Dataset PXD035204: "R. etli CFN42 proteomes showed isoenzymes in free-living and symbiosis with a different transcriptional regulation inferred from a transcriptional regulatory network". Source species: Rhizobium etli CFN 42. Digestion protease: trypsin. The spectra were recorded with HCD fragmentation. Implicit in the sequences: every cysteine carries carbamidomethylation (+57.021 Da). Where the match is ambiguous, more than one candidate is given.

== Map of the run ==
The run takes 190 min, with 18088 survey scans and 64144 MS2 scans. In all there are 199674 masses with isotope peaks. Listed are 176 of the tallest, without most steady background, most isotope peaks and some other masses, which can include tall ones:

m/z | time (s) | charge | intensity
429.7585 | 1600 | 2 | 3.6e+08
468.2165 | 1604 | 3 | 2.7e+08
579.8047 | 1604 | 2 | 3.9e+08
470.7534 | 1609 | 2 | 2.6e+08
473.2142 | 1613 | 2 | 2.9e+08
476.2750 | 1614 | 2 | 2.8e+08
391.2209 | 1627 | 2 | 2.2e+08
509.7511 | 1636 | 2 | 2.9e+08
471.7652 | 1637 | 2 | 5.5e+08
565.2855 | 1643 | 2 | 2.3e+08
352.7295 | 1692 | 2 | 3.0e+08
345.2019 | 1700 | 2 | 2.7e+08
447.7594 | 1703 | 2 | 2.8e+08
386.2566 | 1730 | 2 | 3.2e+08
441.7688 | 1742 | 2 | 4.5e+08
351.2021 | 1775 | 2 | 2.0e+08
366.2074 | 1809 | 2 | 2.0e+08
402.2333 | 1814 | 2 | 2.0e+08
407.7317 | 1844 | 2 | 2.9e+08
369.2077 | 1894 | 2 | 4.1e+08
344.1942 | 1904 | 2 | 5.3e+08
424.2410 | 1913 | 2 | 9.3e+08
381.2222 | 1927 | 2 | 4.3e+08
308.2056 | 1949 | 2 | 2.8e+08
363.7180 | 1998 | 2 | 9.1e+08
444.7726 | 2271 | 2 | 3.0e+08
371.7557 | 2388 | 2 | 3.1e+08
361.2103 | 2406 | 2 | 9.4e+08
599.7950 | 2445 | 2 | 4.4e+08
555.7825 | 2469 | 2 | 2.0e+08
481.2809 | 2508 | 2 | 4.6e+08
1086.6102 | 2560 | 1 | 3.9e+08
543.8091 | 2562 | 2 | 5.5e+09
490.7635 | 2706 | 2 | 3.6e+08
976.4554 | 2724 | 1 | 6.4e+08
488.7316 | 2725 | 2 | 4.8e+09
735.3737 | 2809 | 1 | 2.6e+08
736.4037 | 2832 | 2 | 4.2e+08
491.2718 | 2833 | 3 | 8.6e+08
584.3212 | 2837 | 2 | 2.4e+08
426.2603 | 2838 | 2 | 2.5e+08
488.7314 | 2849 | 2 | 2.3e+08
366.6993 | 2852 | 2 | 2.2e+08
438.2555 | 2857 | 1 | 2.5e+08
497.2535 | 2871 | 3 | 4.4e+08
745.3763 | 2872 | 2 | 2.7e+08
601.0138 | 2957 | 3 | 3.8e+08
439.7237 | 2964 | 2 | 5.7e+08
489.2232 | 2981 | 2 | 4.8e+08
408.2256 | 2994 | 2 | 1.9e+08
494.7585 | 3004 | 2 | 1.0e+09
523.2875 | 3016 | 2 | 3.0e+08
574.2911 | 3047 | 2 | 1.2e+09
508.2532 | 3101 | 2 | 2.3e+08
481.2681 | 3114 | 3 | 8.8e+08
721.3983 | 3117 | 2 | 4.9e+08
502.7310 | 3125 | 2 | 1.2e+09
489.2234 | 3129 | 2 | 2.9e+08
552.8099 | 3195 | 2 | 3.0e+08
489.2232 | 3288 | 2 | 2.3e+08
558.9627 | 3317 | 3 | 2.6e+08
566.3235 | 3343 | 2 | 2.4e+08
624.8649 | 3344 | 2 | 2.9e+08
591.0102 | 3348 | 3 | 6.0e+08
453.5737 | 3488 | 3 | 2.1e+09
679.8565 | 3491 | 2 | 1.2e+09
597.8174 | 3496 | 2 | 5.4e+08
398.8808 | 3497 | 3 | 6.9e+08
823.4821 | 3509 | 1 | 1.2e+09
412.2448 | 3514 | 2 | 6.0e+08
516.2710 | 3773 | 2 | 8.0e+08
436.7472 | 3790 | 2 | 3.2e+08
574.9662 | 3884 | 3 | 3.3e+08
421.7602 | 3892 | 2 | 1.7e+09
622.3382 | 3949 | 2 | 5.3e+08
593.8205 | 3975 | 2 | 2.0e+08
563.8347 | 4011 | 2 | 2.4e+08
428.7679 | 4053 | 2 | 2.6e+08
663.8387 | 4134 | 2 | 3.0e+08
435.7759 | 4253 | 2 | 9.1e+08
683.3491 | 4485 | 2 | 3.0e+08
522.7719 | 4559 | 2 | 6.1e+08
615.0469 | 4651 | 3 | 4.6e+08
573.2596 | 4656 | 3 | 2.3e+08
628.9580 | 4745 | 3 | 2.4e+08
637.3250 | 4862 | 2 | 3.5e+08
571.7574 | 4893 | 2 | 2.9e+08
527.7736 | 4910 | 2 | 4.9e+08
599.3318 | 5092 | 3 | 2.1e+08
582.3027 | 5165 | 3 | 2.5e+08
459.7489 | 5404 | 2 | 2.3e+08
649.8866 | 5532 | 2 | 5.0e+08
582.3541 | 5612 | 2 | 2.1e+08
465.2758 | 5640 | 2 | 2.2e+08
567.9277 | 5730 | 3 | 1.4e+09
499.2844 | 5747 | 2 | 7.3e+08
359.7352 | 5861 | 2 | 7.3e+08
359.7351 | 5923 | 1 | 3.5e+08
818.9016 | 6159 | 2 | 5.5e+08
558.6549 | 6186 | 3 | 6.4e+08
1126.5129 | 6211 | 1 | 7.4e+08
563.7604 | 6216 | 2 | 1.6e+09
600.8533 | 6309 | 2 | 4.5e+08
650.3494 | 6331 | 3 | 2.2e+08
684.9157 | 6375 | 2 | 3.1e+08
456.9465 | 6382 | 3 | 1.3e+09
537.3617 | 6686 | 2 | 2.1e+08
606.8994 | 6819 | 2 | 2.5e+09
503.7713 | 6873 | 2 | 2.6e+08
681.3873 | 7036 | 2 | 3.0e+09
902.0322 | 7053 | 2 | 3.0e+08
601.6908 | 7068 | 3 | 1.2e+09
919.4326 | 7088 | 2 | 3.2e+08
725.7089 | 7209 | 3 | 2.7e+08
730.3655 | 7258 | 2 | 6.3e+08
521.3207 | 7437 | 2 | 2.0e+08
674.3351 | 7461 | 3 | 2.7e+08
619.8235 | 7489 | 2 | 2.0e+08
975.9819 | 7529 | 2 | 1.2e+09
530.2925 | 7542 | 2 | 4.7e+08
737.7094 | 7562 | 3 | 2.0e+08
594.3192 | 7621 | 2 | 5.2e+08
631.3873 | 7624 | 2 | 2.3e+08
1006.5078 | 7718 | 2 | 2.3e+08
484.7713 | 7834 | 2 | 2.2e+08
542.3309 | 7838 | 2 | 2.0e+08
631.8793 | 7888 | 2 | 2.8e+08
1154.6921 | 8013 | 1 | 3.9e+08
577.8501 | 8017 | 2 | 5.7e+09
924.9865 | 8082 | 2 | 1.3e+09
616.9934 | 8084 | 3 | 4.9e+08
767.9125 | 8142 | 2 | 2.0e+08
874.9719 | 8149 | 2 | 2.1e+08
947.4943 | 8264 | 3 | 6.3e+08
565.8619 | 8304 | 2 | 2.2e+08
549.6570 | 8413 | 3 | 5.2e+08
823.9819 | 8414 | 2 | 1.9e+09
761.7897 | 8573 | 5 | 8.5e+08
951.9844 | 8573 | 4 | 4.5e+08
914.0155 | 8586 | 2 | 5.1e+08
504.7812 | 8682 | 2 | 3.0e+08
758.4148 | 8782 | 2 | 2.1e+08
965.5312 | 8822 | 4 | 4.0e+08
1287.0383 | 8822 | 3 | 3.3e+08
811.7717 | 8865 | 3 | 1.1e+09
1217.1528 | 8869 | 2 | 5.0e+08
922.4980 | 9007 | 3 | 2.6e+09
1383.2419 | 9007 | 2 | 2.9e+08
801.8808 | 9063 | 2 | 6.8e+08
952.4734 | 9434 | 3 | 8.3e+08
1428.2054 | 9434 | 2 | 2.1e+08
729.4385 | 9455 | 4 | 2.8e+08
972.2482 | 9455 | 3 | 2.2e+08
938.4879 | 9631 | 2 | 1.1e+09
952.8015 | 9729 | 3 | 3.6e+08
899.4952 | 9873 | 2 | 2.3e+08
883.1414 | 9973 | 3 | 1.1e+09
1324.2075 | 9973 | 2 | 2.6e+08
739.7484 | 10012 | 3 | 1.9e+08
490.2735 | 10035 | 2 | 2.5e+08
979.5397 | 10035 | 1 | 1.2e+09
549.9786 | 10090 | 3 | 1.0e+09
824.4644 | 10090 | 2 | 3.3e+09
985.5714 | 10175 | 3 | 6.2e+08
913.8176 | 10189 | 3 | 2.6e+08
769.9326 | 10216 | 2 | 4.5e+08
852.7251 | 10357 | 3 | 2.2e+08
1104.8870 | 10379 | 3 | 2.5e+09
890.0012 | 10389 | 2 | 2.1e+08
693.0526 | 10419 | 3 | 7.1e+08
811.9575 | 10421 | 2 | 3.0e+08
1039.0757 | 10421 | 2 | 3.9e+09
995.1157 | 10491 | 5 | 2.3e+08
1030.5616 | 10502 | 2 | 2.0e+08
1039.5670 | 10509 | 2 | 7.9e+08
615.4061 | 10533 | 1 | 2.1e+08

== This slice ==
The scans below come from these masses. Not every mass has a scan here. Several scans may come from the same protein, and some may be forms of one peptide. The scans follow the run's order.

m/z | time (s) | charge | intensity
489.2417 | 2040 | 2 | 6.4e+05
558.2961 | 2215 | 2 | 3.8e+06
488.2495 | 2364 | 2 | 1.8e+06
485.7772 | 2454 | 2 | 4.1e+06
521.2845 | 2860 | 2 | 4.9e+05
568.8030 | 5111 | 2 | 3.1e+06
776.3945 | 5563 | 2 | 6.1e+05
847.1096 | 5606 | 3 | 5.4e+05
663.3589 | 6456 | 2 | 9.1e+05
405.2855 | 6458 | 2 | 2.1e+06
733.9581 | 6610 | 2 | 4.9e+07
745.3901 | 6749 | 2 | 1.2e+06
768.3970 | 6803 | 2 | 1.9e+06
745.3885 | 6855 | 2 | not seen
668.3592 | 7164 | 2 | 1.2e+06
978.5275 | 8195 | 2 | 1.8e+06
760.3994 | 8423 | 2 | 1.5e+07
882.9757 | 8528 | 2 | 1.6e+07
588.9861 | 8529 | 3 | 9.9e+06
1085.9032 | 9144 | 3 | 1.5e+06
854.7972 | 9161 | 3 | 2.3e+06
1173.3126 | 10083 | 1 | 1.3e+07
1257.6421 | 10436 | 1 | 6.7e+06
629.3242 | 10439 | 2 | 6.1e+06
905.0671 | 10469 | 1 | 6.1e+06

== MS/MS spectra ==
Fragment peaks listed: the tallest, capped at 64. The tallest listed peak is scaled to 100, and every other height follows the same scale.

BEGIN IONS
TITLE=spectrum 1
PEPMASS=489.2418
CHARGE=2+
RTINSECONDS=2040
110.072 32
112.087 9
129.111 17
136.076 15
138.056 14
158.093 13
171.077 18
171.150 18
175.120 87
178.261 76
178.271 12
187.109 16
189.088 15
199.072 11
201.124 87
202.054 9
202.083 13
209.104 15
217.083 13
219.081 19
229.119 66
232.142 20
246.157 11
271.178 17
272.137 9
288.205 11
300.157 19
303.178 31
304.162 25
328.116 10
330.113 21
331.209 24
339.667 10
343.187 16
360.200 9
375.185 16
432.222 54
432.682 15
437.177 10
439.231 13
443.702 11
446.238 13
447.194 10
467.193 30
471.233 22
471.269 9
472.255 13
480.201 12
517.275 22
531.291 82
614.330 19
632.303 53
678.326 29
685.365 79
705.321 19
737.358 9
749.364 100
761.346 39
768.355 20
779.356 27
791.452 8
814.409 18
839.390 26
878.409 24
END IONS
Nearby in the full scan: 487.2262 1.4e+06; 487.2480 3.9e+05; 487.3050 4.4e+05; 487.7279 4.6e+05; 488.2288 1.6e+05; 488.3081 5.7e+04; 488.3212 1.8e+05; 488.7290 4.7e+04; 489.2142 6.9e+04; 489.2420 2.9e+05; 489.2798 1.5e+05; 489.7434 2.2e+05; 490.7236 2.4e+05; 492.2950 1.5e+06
Identified fragments:
- imm. R-NH3, 112.087
- y1-NH3, 158.093
- y1, 175.120
- a2, 201.124
- int(AM(ox)), 219.081
- b2, 229.119
- y2, 232.142
- b3, 300.157
- y3, 303.178
- y6 2+, 339.667
- y7-CH4SO 2+, 343.187
- y7 2+, 375.185
- y4, 432.222
- b4, 447.194
- y5, 531.291
- y6-CH4SO, 614.330
- y6, 678.326
- y7-CH4SO, 685.365
- y7, 749.364
- y8-CH4SO, 814.409
- y8, 878.409
Top hit: VEAM(ox)VEAGR - high, 99%
From: Probable acriflavin resistance protein (Transporter protein) (RHE_CH03299, Q2K523)

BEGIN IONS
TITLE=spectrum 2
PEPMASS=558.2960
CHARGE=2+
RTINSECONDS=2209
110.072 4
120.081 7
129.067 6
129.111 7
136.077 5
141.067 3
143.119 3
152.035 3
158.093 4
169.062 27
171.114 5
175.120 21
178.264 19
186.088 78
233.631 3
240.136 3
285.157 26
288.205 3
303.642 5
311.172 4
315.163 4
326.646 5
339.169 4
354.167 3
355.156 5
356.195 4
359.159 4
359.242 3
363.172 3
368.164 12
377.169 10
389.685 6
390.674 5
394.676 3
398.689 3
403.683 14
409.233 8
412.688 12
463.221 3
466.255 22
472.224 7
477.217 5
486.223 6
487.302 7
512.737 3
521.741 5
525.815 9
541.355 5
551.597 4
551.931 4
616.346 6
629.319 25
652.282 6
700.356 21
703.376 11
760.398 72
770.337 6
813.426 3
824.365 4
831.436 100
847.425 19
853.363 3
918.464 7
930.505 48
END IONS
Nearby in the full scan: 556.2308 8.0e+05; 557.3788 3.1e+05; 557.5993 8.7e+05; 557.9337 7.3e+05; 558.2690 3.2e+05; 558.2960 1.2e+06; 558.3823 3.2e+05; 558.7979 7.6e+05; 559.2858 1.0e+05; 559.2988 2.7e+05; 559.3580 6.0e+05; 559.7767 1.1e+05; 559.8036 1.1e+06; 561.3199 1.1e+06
Identified fragments:
- int(AG), 129.067
- int(VA-CO), 143.119
- a2, 158.093
- b2-NH3, 169.062
- int(VA), 171.114
- y1, 175.120
- b2, 186.088
- b3, 285.157
- y2, 288.205
- b4-NH3, 339.169
- b4, 356.195
- y3, 359.242
- y4, 487.302
- y5, 616.346
- y6, 703.376
- y7, 760.398
- y8-H2O, 813.426
- y8, 831.436
- y9, 930.505
Top hit: GQVAGSEQAIR - high, 99%
From: Probable acriflavin resistance protein (Transporter protein) (RHE_CH03299, Q2K523)

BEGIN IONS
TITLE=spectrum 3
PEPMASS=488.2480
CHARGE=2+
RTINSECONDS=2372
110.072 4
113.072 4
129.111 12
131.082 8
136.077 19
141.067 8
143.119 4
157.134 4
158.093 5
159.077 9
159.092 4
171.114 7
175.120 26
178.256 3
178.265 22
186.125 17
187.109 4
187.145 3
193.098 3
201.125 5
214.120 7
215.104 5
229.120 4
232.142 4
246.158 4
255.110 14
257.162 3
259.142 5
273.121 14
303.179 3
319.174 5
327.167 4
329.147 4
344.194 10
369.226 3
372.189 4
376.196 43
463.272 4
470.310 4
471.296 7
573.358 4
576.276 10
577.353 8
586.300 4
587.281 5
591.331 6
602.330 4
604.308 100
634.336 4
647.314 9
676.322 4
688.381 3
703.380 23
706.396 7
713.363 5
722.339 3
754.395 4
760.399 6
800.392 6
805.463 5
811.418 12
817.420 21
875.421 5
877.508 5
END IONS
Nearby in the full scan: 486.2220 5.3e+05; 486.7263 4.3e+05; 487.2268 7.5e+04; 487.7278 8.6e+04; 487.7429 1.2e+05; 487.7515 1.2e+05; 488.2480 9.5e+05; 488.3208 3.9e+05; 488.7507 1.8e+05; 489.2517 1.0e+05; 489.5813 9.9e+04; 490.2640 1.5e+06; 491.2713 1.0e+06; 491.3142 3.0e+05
Identified fragments:
- a2, 131.082
- b2-H2O, 141.067
- int(LG-CO), 143.119
- y1-NH3, 158.093
- b2, 159.077
- int(LG), 171.114
- y1, 175.120
- int(NV-CO), 186.125
- int(DL-CO), 201.125
- int(NV), 214.120
- int(DL), 229.120
- y2, 232.142
- b3-H2O, 255.110
- b3, 273.121
- y3, 319.174
- int(NVD), 329.147
- a4, 344.194
- b4, 372.189
- y4, 376.196
- y6-H2O, 586.300
- y6-NH3, 587.281
- y6, 604.308
- y7, 703.380
- y8-NH3, 800.392
- y8, 817.420
Top hit: GTNVDLGSGR - high, 99%
From: Probable acriflavin resistance protein (Transporter protein) (RHE_CH03299, Q2K523)
Another precursor seems to contribute: VDLASGEQR (2+, m/z 487.75): b2 215.104, y2 303.179, y5 576.276, y6 647.314, y7 760.399, y8 875.421

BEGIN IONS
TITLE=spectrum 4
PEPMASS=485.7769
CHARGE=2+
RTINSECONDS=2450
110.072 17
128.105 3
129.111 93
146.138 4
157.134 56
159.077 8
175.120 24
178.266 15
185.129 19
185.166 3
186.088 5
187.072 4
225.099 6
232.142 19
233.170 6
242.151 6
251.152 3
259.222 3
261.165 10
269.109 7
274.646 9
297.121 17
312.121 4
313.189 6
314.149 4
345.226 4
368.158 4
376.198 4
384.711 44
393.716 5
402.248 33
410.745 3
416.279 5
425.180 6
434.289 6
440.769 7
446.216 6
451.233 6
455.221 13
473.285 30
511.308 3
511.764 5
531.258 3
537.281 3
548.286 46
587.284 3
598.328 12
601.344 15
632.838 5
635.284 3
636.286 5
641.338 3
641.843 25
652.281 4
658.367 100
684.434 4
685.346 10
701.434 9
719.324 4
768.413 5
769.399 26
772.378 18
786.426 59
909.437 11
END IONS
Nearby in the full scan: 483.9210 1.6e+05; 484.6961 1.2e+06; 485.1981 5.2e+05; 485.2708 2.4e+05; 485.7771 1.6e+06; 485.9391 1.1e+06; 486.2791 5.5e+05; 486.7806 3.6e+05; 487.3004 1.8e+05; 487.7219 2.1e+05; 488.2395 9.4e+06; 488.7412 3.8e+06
Identified fragments:
- a2, 157.134
- y1, 175.120
- b2, 185.129
- int(QG), 186.088
- y2, 232.142
- int(LQ), 242.151
- b3, 313.189
- int(QGQ), 314.149
- y3, 345.226
- y8 2+, 393.716
- y4, 402.248
- y5, 473.285
- y6, 601.344
- y7-NH3, 641.338
- y7, 658.367
- y8-NH3, 769.399
- y8, 786.426
Top hit: ALQGQAGIGR - high, 99%
From: Probable acriflavin resistance protein (Transporter protein) (RHE_CH03299, Q2K523)

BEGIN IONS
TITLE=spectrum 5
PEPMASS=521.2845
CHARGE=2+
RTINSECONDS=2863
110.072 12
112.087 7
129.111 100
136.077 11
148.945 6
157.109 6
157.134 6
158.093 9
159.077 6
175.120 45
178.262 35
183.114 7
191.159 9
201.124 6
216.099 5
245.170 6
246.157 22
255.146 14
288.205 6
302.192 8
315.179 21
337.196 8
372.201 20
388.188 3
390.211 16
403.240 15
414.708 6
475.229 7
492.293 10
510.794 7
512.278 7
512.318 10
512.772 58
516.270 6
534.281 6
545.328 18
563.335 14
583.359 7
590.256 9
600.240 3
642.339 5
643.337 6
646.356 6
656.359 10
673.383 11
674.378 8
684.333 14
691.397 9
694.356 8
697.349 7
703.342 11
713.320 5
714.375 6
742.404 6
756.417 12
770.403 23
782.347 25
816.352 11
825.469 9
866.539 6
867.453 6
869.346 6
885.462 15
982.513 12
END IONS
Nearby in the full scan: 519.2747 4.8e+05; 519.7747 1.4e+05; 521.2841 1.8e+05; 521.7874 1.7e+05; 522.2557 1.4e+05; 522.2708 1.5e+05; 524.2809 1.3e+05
Identified fragments:
- imm. R-NH3, 112.087
- y1-H2O, 157.109
- y1-NH3, 158.093
- y1, 175.120
- y2-NH3, 255.146
- prec-H2O 2+, 512.278
- prec-NH3 2+, 512.772
- b5, 642.339
- y5, 643.337
- a6, 742.404
- y6, 756.417
- b6, 770.403
- b7, 867.453
- y7, 885.462
Top hit: RELGWQPR - high, 99%
From: UDP-glucose 4-epimerase protein (RHE_CH03492, Q2K4I8)

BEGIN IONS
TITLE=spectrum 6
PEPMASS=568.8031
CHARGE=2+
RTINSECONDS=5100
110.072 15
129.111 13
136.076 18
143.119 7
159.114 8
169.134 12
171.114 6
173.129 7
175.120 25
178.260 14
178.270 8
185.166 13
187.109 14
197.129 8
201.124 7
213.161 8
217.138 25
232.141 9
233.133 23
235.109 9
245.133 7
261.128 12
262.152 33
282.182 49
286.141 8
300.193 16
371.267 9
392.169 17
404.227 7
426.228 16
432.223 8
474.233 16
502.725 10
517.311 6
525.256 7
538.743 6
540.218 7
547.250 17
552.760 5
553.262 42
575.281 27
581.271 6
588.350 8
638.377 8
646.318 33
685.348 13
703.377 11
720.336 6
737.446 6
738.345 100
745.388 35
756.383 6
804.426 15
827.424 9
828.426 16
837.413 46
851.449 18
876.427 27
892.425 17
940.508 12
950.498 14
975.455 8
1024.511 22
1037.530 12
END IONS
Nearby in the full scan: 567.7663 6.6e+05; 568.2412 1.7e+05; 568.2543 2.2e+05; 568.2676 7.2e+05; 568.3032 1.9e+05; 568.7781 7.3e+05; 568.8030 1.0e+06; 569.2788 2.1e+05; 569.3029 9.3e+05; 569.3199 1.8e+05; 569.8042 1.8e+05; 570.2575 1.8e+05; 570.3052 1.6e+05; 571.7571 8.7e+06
Identified fragments:
- imm. Y, 136.076
- a2, 159.114
- y1, 175.120
- b2, 187.109
- y2, 262.152
- b3-H2O, 282.182
- b3, 300.193
- y4, 474.233
- y5, 575.281
- y6-H2O, 720.336
- y6, 738.345
- y7, 837.413
- y8, 950.498
- y9, 1037.530
Top hit: VSLVYTPDSR - high, 99%
From: Hypothetical conserved protein (RHE_CH01280, Q2KAQ1)
Another precursor seems to contribute: M(ox)IMVVDEAGR (2+, m/z 568.78): y2 232.141, b2 261.128, b3 392.169, y4 432.223, y5 547.250, y6 646.318, y7 745.388, y8 876.427

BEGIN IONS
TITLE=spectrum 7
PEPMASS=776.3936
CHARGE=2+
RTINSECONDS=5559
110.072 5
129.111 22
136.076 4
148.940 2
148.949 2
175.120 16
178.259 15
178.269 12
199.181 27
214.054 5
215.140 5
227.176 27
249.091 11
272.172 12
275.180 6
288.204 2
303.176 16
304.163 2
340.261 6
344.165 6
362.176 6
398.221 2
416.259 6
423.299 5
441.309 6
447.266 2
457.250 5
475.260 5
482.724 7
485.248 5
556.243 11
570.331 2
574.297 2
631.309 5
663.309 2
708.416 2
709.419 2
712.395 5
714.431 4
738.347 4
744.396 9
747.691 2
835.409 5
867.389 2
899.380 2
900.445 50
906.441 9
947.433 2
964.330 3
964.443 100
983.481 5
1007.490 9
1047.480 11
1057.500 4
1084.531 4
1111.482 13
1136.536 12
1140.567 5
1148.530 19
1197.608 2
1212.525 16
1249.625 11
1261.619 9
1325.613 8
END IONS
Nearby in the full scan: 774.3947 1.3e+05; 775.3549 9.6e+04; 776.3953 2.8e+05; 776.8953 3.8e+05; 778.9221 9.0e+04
Identified fragments:
- y1, 175.120
- a2, 199.181
- int(LT), 215.140
- b2, 227.176
- int(TM(ox)), 249.091
- y2, 304.163
- b3, 340.261
- int(LTM(ox)-H2O), 344.165
- int(LTM(ox)), 362.176
- b4-H2O, 423.299
- b4, 441.309
- int(ILTM(ox)), 475.260
- y8 2+, 482.724
- y9 2+, 556.243
- b5-H2O, 570.331
- y11-CH4SO 2+, 631.309
- y11 2+, 663.309
- y6, 738.347
- prec-CH4SO 2+, 744.396
- y7, 867.389
- y8-CH4SO, 900.445
- y8, 964.443
- y9-CH4SO, 1047.480
- y9, 1111.482
- y10-CH4SO, 1148.530
- y10, 1212.525
- y11-CH4SO, 1261.619
- y11, 1325.613
Top hit: LILTM(ox)PETM(ox)SVER - high, 99%
From: cysteine synthase (cysK1, Q2KDD9)

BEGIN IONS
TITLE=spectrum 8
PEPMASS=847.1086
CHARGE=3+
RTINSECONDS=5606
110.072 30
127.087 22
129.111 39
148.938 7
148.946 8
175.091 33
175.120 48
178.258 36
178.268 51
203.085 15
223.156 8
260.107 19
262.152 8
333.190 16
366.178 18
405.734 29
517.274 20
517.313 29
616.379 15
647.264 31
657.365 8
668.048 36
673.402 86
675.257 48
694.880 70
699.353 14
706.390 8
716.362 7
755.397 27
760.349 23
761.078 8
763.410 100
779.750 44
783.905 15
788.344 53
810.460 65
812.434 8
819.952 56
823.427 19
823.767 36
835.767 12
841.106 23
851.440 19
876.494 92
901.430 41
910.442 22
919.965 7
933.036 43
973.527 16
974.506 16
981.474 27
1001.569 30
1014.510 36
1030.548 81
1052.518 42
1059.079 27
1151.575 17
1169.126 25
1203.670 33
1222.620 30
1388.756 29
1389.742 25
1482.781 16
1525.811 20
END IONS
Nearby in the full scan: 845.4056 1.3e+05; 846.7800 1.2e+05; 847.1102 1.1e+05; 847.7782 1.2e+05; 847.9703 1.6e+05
Identified fragments: no assignments
Top hit: no peptide assigned

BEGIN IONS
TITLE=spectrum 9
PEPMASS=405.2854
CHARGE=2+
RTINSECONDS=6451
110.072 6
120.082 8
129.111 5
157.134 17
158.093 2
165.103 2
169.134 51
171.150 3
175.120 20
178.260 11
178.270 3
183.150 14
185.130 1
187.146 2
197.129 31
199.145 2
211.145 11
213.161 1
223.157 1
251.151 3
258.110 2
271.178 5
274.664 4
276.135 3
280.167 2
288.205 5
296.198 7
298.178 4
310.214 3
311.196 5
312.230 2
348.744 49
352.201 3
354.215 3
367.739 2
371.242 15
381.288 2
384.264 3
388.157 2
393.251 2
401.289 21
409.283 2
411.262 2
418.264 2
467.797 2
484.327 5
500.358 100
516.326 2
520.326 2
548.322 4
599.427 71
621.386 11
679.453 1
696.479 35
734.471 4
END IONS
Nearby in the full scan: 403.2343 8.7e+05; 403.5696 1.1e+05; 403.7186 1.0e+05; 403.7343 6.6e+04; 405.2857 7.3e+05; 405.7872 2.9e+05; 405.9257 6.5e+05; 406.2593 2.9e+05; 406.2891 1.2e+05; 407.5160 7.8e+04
Identified fragments:
- y1-NH3, 158.093
- int(PV-CO), 169.134
- int(VV-CO), 171.150
- y1, 175.120
- a2, 183.150
- int(PV), 197.129
- int(VV), 199.145
- b2, 211.145
- int(VI), 213.161
- y2-NH3, 271.178
- y2, 288.205
- int(PVV), 296.198
- b3, 310.214
- int(VVI), 312.230
- y6 2+, 348.744
- a4, 381.288
- y3-NH3, 384.264
- y3, 401.289
- b4, 409.283
- y4, 500.358
- y5, 599.427
- y6-NH3, 679.453
- y6, 696.479
Top hit: LPVVILR - high, 99%
From: UDP-glucose 4-epimerase protein (RHE_CH03492, Q2K4I8)
Another precursor seems to contribute: AIPVTIHIPVR (3+, m/z 405.93): b2 185.130, y3 371.242, y4 484.327, y5 621.386, y6 734.471

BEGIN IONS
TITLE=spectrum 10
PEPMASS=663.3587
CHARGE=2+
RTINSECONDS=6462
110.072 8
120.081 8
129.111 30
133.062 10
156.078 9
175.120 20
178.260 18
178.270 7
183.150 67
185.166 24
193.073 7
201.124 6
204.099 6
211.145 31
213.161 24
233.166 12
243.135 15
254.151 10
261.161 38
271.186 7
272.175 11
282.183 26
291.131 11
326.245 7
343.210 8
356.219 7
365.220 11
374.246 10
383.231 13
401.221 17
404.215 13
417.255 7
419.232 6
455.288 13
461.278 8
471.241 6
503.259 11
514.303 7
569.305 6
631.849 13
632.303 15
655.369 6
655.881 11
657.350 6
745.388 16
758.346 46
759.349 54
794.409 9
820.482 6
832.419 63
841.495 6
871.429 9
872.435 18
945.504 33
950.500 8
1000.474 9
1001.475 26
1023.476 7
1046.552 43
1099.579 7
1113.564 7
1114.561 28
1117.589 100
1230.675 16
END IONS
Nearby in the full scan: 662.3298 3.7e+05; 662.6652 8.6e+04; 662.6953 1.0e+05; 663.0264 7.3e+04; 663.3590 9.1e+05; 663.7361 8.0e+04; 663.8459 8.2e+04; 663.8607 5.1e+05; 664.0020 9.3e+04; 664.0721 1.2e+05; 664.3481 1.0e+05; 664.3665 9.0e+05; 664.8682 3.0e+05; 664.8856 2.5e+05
Identified fragments:
- y1, 175.120
- a2, 185.166
- b2, 213.161
- b3, 326.245
- b4, 455.288
- y7, 758.346
- y8, 871.429
- y9, 1000.474
- y10, 1113.564
Top hit: VIIELPNDEAGR - fairly high, 90%
From: Mechanosensitive ion channel protein (RHE_CH02151, Q2K8A2)

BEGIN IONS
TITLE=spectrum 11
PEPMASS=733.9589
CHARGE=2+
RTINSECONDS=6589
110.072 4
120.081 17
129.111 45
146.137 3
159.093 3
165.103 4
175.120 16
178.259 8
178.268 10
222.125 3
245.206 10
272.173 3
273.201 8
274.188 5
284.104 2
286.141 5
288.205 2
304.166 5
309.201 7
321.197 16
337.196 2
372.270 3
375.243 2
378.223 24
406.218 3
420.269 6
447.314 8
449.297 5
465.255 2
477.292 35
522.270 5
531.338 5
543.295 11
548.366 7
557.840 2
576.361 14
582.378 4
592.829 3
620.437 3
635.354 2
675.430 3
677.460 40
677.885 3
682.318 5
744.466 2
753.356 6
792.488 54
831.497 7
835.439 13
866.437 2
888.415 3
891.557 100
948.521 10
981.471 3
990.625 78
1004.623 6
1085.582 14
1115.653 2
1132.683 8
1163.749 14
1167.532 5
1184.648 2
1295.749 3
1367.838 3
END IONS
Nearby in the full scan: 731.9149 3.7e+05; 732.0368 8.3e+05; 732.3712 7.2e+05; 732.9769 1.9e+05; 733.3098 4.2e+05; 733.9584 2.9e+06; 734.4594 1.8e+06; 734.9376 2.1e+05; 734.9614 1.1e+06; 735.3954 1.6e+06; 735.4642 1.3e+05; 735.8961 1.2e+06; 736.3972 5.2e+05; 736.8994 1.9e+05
Identified fragments: no assignments
Top hit: not identified

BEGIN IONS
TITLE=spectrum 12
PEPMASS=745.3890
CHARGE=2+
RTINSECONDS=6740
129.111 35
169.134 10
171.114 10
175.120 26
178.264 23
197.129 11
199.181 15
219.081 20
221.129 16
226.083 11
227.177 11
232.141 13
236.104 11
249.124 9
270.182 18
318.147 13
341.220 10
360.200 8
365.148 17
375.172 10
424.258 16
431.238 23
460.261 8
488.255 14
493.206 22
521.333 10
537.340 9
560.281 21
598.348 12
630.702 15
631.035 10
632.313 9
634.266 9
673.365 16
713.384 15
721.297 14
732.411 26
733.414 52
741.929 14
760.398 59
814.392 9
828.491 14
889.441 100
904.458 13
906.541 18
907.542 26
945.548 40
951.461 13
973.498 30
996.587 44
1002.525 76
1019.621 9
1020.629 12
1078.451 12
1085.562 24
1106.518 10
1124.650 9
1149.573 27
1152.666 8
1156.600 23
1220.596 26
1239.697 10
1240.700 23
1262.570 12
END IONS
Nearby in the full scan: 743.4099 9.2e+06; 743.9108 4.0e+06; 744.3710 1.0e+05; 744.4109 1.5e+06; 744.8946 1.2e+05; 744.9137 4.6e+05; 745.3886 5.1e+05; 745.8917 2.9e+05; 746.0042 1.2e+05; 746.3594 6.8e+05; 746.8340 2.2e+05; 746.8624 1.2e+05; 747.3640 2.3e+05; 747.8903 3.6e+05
Identified fragments:
- b2, 171.114
- y1, 175.120
- y2, 232.141
- b3, 270.182
- int(VAM(ox)), 318.147
- b4, 341.220
- y3, 360.200
- int(GVAM(ox)), 375.172
- b5-CH4SO, 424.258
- y4, 431.238
- a5, 460.261
- b5, 488.255
- b6-CH4SO, 537.340
- y5, 560.281
- y6, 673.365
- y7, 760.398
- y8, 889.441
- y9, 1002.525
- y10-CH4SO, 1085.562
- y11-CH4SO, 1156.600
- y11, 1220.596
Top hit: IGVAM(ox)IESLEAQGR - high, 99%
From: cysteine synthase (cysK1, Q2KDD9)

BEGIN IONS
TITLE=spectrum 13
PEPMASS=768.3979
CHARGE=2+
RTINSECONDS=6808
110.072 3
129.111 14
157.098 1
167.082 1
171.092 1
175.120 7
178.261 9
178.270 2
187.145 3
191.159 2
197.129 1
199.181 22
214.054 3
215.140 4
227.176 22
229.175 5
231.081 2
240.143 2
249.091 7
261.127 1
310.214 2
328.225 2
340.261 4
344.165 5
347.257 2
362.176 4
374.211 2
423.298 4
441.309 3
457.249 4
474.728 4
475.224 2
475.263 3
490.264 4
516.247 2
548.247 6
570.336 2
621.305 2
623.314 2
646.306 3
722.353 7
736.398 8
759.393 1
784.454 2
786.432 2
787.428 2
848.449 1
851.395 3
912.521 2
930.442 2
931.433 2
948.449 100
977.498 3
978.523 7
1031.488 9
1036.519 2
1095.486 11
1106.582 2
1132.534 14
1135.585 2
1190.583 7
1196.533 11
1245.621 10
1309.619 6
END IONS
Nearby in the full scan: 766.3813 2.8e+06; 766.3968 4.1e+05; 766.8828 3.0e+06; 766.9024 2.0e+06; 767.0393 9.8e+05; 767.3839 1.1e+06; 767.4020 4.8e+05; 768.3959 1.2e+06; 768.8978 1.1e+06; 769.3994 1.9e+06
Against scan 7, this peptide measures about 15.99 Da lighter. Shared peaks include that scan's b2, b3, b4 and y1. Moved by the same mass, divided by the ion's charge: scan 7's y6 to 722.353, y7 to 851.395, y8 to 948.449, y8 2+ to 474.728, y9 to 1095.486.
Identified fragments:
- y1, 175.120
- int(LT-CO), 187.145
- int(LT-H2O), 197.129
- a2, 199.181
- int(LT), 215.140
- b2, 227.176
- int(TM(ox)-H2O), 231.081
- int(TM(ox)), 249.091
- int(ILT-H2O), 310.214
- int(ILT), 328.225
- b3, 340.261
- int(LTM(ox)-H2O), 344.165
- int(LTM(ox)), 362.176
- b4-H2O, 423.298
- b4, 441.309
- y8 2+, 474.728
- int(ILTM(ox)), 475.263
- y4, 490.264
- y9-CH4SO 2+, 516.247
- y9 2+, 548.247
- b5-H2O, 570.336
- y5, 621.305
- y11-H2O 2+, 646.306
- y6, 722.353
- prec-CH4SO 2+, 736.398
- prec-H2O 2+, 759.393
- y7, 851.395
- y8-H2O, 930.442
- y8, 948.449
- y9-CH4SO, 1031.488
- y9, 1095.486
- y10-CH4SO, 1132.534
- y10, 1196.533
- y11-CH4SO, 1245.621
- y11, 1309.619
Top hit: LILTM(ox)PETMSVER - high, 99%
From: cysteine synthase (cysK1, Q2KDD9)

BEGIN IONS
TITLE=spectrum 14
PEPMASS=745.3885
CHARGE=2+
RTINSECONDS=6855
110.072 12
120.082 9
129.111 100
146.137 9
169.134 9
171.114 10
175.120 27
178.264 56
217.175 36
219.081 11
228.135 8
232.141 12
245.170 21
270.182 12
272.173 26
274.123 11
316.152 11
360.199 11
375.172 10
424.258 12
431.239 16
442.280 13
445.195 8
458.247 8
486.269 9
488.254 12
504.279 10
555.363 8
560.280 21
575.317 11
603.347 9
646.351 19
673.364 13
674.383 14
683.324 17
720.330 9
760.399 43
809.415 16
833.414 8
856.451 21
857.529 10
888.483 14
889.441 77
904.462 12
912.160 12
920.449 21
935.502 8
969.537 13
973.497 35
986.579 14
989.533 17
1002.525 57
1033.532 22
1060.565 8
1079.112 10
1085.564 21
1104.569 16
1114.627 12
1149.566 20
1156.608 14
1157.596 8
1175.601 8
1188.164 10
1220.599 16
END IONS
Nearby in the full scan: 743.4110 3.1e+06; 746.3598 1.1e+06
Same precursor as scan 12, but 2 min later. Shared peaks include scan 12's y3, y4, y5, y6, y7, y8, y9 and y11.
Identified fragments:
- b2, 171.114
- y1, 175.120
- int(GVA), 228.135
- y2, 232.141
- b3, 270.182
- y3, 360.199
- int(GVAM(ox)), 375.172
- b5-CH4SO, 424.258
- y4, 431.239
- b5, 488.254
- y5, 560.280
- y6, 673.364
- y7, 760.399
- y8, 889.441
- y9, 1002.525
- y10-CH4SO, 1085.564
- y10, 1149.566
- y11-CH4SO, 1156.608
- y11, 1220.599
Top hit: IGVAM(ox)IESLEAQGR - high, 99%
From: cysteine synthase (cysK1, Q2KDD9)

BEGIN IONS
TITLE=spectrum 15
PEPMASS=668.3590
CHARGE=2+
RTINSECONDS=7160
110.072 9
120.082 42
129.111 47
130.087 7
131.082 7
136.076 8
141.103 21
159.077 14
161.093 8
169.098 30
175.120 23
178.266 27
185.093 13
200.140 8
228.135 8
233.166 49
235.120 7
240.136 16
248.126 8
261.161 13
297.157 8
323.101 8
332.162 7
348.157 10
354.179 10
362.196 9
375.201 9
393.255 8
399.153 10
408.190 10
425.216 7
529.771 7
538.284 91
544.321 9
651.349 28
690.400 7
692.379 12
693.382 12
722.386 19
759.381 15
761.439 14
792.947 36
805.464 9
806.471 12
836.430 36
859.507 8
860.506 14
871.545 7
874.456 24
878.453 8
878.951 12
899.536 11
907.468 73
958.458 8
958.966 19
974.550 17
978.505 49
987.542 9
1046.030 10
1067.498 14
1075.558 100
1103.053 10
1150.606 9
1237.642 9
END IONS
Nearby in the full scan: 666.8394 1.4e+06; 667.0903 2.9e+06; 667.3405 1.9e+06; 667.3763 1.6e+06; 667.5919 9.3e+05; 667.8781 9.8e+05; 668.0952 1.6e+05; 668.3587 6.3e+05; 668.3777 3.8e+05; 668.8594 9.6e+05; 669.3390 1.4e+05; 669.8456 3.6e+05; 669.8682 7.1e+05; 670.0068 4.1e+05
Identified fragments:
- imm. F, 120.082
- imm. Y, 136.076
- int(PA-CO), 141.103
- int(PA), 169.098
- y1, 175.120
- a2, 233.166
- int(PAA), 240.136
- b2, 261.161
- int(PAAN), 354.179
- y3, 375.201
- int(PAANA), 425.216
- y10-NH3 2+, 529.771
- y10 2+, 538.284
- y5, 651.349
- y6, 722.386
- y7, 836.430
- y8, 907.468
- y9, 978.505
- y10, 1075.558
Top hit: LFPAANALYAER - high, 99%
From: UDP-glucose 4-epimerase protein (RHE_CH03492, Q2K4I8)

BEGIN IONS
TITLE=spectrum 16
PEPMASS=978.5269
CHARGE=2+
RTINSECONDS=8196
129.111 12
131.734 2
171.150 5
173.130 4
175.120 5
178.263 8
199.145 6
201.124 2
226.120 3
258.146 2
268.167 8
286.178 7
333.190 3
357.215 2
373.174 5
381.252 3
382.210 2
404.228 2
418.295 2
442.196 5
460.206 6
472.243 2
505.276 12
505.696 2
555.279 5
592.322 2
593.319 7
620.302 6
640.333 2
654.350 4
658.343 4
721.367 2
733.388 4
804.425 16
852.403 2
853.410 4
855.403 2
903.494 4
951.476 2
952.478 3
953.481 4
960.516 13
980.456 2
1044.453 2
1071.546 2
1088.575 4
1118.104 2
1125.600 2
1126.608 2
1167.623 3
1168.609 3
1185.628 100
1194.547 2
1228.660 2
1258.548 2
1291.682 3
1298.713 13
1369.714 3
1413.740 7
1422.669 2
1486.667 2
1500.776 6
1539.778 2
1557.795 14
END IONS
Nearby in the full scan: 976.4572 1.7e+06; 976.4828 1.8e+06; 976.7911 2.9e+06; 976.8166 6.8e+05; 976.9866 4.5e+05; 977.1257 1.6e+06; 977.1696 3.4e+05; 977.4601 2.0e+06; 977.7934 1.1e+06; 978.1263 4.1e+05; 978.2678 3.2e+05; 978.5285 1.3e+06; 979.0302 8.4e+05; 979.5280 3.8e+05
Identified fragments:
- a2, 171.150
- int(SI-CO), 173.130
- y1, 175.120
- b2, 199.145
- int(SI), 201.124
- int(PQ), 226.120
- int(SIG), 258.146
- b3-H2O, 268.167
- b3, 286.178
- y3, 333.190
- int(VSIG), 357.215
- int(IGSD), 373.174
- b4-H2O, 381.252
- int(PQGV), 382.210
- y4, 404.228
- y5, 505.276
- y12 2+, 593.319
- y6, 620.302
- b7-H2O, 640.333
- b7, 658.343
- y7, 733.388
- y8, 804.425
- y9, 903.494
- y10, 960.516
- y11-NH3, 1071.546
- y11, 1088.575
- y12-H2O, 1167.623
- y12-NH3, 1168.609
- y12, 1185.628
- y13, 1298.713
- y14, 1413.740
- y15, 1500.776
- y16-H2O, 1539.778
- y16, 1557.795
Top hit: VVSIGSDLPQGVALDTASAR - high, 99%
From: Probable acriflavin resistance protein (Transporter protein) (RHE_CH03299, Q2K523)

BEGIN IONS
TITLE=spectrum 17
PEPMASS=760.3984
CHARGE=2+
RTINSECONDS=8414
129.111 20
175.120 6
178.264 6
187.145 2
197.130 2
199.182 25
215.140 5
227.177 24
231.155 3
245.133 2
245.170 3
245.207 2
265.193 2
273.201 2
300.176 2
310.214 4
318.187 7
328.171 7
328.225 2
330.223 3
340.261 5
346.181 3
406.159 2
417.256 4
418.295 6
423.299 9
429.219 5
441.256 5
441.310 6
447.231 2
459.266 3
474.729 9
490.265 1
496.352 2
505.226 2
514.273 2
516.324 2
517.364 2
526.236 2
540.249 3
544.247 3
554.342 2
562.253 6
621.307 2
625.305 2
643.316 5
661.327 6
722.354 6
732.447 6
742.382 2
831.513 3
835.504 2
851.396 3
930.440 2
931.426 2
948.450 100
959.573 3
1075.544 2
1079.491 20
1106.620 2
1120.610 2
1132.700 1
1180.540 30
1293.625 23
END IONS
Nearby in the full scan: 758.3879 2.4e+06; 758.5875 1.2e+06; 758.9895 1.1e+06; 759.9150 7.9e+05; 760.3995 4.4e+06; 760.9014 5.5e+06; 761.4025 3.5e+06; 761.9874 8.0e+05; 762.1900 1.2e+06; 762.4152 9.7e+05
Relative to scan 13, this peptide measures about 16.00 Da lighter. Shared peaks include scan 13's b4, y1, y4, y5, y6, y7, y8 and y8 2+. Moved by the same mass, divided by the ion's charge: that scan's y9 to 1079.491, y9 2+ to 540.249, y10 to 1180.540, y11 to 1293.625.
Identified fragments:
- y1, 175.120
- int(LT-CO), 187.145
- int(LT-H2O), 197.130
- a2, 199.182
- int(LT), 215.140
- b2, 227.177
- int(ILT-H2O), 310.214
- int(LTM-H2O), 328.171
- int(ILT), 328.225
- b3, 340.261
- int(LTM), 346.181
- b4-H2O, 423.299
- b4, 441.310
- int(ILTM), 459.266
- y8 2+, 474.729
- y4, 490.265
- y9 2+, 540.249
- b5-H2O, 554.342
- y5, 621.307
- y6, 722.354
- y7, 851.396
- y8-H2O, 930.440
- y8-NH3, 931.426
- y8, 948.450
- y9, 1079.491
- y10, 1180.540
- y11, 1293.625
Top hit: LILTMPETMSVER - high, 99%
From: cysteine synthase (cysK1, Q2KDD9)

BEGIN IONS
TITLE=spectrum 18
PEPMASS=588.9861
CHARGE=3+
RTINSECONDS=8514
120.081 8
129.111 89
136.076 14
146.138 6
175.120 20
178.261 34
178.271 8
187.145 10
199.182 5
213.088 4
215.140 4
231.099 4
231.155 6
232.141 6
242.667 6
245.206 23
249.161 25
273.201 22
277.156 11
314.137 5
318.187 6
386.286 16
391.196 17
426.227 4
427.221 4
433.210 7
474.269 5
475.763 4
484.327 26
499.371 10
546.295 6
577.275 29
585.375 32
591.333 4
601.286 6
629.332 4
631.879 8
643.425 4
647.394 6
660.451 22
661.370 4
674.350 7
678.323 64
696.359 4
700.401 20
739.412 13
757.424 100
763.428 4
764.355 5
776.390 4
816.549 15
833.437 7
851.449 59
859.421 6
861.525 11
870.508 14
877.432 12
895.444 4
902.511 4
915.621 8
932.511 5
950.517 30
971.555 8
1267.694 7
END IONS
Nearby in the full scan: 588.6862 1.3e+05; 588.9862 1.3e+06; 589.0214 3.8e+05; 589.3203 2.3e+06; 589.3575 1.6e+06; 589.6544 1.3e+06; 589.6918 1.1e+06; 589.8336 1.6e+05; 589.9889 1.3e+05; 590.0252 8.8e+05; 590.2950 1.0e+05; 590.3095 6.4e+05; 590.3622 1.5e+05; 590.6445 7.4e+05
Identified fragments:
- imm. Y, 136.076
- y1, 175.120
- y4 2+, 242.667
- a2, 249.161
- b2, 277.156
- int(DTP), 314.137
- int(DTPL), 427.221
- b4-H2O, 433.210
- y4, 484.327
- b5-H2O, 546.295
- y5, 585.375
- y6, 700.401
- y7-H2O, 739.412
- y7, 757.424
- b7-H2O, 776.390
- y8, 870.508
- b8-H2O, 877.432
- b8, 895.444
- y9, 971.555
Top hit: IYSSITETIGDTPLVR - high, 99%
From: cysteine synthase (cysK1, Q2KDD9)

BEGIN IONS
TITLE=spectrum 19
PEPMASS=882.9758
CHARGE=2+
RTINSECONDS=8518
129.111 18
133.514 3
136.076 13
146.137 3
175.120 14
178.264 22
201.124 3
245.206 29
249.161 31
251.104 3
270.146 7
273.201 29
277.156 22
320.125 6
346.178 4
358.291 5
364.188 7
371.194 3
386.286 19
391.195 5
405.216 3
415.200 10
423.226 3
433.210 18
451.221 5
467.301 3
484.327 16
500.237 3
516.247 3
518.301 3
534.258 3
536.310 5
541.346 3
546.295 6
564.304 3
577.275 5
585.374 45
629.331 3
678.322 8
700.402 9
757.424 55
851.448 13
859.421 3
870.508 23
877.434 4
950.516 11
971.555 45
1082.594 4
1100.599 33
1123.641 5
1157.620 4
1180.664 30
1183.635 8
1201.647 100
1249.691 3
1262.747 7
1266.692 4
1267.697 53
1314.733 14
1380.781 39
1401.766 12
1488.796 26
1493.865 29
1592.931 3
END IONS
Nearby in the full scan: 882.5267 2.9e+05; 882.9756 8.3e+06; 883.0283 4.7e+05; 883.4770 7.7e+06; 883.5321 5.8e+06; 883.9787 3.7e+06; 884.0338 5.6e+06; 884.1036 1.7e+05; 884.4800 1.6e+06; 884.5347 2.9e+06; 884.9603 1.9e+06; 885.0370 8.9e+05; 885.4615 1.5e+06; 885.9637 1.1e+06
The same neutral mass as scan 18, in a different charge state and at about the same time. The peaks in common include scan 18's b2, y1, y4, y5, y6, y7, y8 and y9.
Identified fragments:
- imm. Y, 136.076
- y1, 175.120
- int(SI), 201.124
- a2, 249.161
- int(YS), 251.104
- b2, 277.156
- b3-H2O, 346.178
- b3, 364.188
- a4, 423.226
- b4-H2O, 433.210
- b4, 451.221
- y4-NH3, 467.301
- y4, 484.327
- a5, 536.310
- b5-H2O, 546.295
- b5, 564.304
- y5, 585.374
- y6, 700.402
- y7, 757.424
- y8, 870.508
- b8-H2O, 877.434
- y9, 971.555
- y10-H2O, 1082.594
- y10, 1100.599
- y11-H2O, 1183.635
- y11, 1201.647
- y12, 1314.733
- y13, 1401.766
- y14, 1488.796
Top hit: IYSSITETIGDTPLVR - high, 99%
From: cysteine synthase (cysK1, Q2KDD9)

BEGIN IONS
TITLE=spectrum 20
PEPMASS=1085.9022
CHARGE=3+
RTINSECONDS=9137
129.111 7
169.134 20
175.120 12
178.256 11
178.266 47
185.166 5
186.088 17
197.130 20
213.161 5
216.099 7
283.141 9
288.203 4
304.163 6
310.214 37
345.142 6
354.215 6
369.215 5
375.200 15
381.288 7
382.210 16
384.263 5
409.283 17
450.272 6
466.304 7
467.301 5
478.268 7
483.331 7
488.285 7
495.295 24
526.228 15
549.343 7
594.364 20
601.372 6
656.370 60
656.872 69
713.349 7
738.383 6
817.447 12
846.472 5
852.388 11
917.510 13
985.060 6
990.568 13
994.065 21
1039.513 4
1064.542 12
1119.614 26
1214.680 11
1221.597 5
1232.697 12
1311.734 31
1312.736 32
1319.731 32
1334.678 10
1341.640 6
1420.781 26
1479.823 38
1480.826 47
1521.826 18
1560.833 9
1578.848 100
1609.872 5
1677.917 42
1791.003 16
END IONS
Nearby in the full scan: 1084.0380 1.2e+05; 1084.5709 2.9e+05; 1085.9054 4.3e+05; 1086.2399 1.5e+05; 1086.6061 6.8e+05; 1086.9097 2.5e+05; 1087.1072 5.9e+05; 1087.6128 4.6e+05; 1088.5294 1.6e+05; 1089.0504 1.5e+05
Identified fragments:
- y1, 175.120
- a2, 185.166
- b2, 213.161
- y2, 288.203
- b3, 310.214
- int(SQE), 345.142
- int(PTAV), 369.215
- int(PGNQE), 526.228
- y12 2+, 656.370
- y12 2+ 13C, 656.872
- b7, 738.383
- y7, 846.472
- y8, 917.510
- b10, 1064.542
- y11, 1214.680
- y12, 1311.734
- y12 13C, 1312.736
- y14, 1479.823
- y14 13C, 1480.826
Top hit: IVPGNQEPTQPTAVSQEPAPPSIATSLQELR - fairly high, 85%
From: Mechanosensitive ion channel protein (RHE_CH02151, Q2K8A2)

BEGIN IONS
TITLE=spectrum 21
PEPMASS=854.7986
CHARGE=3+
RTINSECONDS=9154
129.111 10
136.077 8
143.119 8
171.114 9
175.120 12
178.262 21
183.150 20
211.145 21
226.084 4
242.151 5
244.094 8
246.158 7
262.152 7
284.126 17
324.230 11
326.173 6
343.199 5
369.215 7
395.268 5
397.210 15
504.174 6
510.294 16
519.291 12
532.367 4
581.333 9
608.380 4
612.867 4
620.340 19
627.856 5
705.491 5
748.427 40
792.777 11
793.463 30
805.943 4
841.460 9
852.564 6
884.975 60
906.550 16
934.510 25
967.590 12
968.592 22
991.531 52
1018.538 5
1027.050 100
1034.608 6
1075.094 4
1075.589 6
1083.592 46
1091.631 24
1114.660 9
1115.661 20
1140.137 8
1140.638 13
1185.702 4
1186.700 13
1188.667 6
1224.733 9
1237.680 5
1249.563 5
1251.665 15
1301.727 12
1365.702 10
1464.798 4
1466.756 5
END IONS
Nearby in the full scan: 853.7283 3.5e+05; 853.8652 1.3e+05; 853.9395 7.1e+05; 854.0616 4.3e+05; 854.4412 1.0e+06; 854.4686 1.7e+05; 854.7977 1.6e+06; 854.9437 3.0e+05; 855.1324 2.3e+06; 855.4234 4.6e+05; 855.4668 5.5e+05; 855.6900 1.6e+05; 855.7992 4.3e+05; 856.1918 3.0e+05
Identified fragments:
- imm. Y, 136.077
- y1, 175.120
- int(PL-CO), 183.150
- int(PL), 211.145
- int(LQ), 242.151
- int(ADG), 244.094
- b3, 284.126
- int(PLL), 324.230
- int(DPL), 326.173
- a4, 369.215
- int(PLLA), 395.268
- b4, 397.210
- b5, 510.294
- b6, 581.333
- int(PLLANV), 608.380
- y10 2+, 627.856
- y13 2+, 748.427
- y22 3+, 792.777
- y14 2+, 805.943
- y15 2+, 841.460
- y16 2+, 884.975
- y17 2+, 934.510
- y18 2+, 991.531
- y19-NH3 2+, 1018.538
- y19 2+, 1027.050
- y20 2+, 1083.592
- y21 2+, 1140.137
- y21 2+ 13C, 1140.638
- y22 2+, 1188.667
- y10-NH3, 1237.680
Top hit: ADPLLANVSADGALPRPELQVYPR - high, 99%
From: Probable acriflavin resistance protein (Transporter protein) (RHE_CH03299, Q2K523)

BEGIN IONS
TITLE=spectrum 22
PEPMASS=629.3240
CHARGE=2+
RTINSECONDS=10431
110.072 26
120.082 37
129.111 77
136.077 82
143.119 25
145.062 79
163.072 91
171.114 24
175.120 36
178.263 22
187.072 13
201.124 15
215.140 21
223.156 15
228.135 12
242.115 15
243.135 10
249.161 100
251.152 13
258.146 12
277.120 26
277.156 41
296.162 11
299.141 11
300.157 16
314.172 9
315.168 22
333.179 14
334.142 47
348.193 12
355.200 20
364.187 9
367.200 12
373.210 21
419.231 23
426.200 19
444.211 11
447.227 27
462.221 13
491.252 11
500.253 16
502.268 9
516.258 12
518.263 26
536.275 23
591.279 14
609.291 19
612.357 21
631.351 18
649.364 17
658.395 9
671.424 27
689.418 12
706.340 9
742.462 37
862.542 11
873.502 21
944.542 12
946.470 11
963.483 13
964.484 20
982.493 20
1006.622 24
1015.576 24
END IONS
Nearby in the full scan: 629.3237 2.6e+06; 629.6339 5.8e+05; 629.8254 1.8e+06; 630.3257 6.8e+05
Identified fragments:
- imm. F, 120.082
- imm. Y, 136.077
- int(GL-CO), 143.119
- y2-H2O, 145.062
- y2, 163.072
- int(GL), 171.114
- int(EG), 187.072
- int(LS), 201.124
- int(GLG), 228.135
- a2, 249.161
- y3-H2O, 258.146
- int(FE), 277.120
- b2, 277.156
- int(EGL), 300.157
- y4-H2O, 315.168
- y4, 333.179
- int(FEG), 334.142
- b3, 364.187
- int(LSTA), 373.210
- y5-H2O, 444.211
- b4-H2O, 447.227
- y5, 462.221
- b5-H2O, 518.263
- b5, 536.275
- y6-H2O, 591.279
- y6, 609.291
- b6-H2O, 631.351
- b6, 649.364
- y10-H2O, 963.483
- b9-H2O, 964.484
- b9, 982.493
Top hit: YLSTALFEGLGS - high, 99%
From: cysteine synthase (cysK1, Q2KDD9)

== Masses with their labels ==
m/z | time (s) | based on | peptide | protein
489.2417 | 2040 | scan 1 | VEAM(ox)VEAGR | Probable acriflavin resistance protein (Transporter protein) (Q2K523)
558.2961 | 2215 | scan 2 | GQVAGSEQAIR | Probable acriflavin resistance protein (Transporter protein) (Q2K523)
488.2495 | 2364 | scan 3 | GTNVDLGSGR | Probable acriflavin resistance protein (Transporter protein) (Q2K523)
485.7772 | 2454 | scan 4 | ALQGQAGIGR | Probable acriflavin resistance protein (Transporter protein) (Q2K523)
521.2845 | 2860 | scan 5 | RELGWQPR | UDP-glucose 4-epimerase protein (Q2K4I8)
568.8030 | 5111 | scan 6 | VSLVYTPDSR | Hypothetical conserved protein (Q2KAQ1)
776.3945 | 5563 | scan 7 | LILTM(ox)PETM(ox)SVER | cysK1
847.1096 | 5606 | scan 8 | no label | -
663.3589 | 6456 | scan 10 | VIIELPNDEAGR | Mechanosensitive ion channel protein (Q2K8A2)
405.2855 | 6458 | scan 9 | LPVVILR | UDP-glucose 4-epimerase protein (Q2K4I8)
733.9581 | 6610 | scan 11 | no label | -
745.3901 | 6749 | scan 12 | IGVAM(ox)IESLEAQGR | cysK1
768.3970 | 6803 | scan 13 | LILTM(ox)PETMSVER | cysK1
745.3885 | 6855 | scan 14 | IGVAM(ox)IESLEAQGR | cysK1
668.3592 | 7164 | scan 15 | LFPAANALYAER | UDP-glucose 4-epimerase protein (Q2K4I8)
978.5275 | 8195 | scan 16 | VVSIGSDLPQGVALDTASAR | Probable acriflavin resistance protein (Transporter protein) (Q2K523)
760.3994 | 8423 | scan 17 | LILTMPETMSVER | cysK1
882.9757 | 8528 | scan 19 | IYSSITETIGDTPLVR | cysK1
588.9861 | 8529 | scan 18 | IYSSITETIGDTPLVR | cysK1
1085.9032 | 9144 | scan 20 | IVPGNQEPTQPTAVSQEPAPPSIATSLQELR | Mechanosensitive ion channel protein (Q2K8A2)
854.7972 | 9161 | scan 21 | ADPLLANVSADGALPRPELQVYPR | Probable acriflavin resistance protein (Transporter protein) (Q2K523)
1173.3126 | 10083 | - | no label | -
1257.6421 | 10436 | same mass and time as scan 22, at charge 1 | YLSTALFEGLGS | cysK1
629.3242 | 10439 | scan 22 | YLSTALFEGLGS | cysK1
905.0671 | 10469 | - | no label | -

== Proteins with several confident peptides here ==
- Scans 1, 2, 3, 4, 16 and 21: 6 peptides of Probable acriflavin resistance protein (Transporter protein) (RHE_CH03299, Q2K523). These scans cover residues 164-173, 209-229, 707-730, 825-844 and 963-971 of its 1106 residues.
- Scans 5, 9 and 15: 3 peptides of UDP-glucose 4-epimerase protein (RHE_CH03492, Q2K4I8). These scans cover residues 158-164, 248-259 and 278-285 of its 327 residues.
- Scans 7, 12, 13, 14, 17, 18, 19 and 22: 4 peptides of cysteine synthase (cysK1, Q2KDD9). These scans cover residues 10-25, 56-69, 100-112 and 309-320 of its 320 residues.
- Scans 10 and 20: 2 peptides of Mechanosensitive ion channel protein (RHE_CH02151, Q2K8A2). These scans cover residues 45-56 and 62-92 of its 716 residues.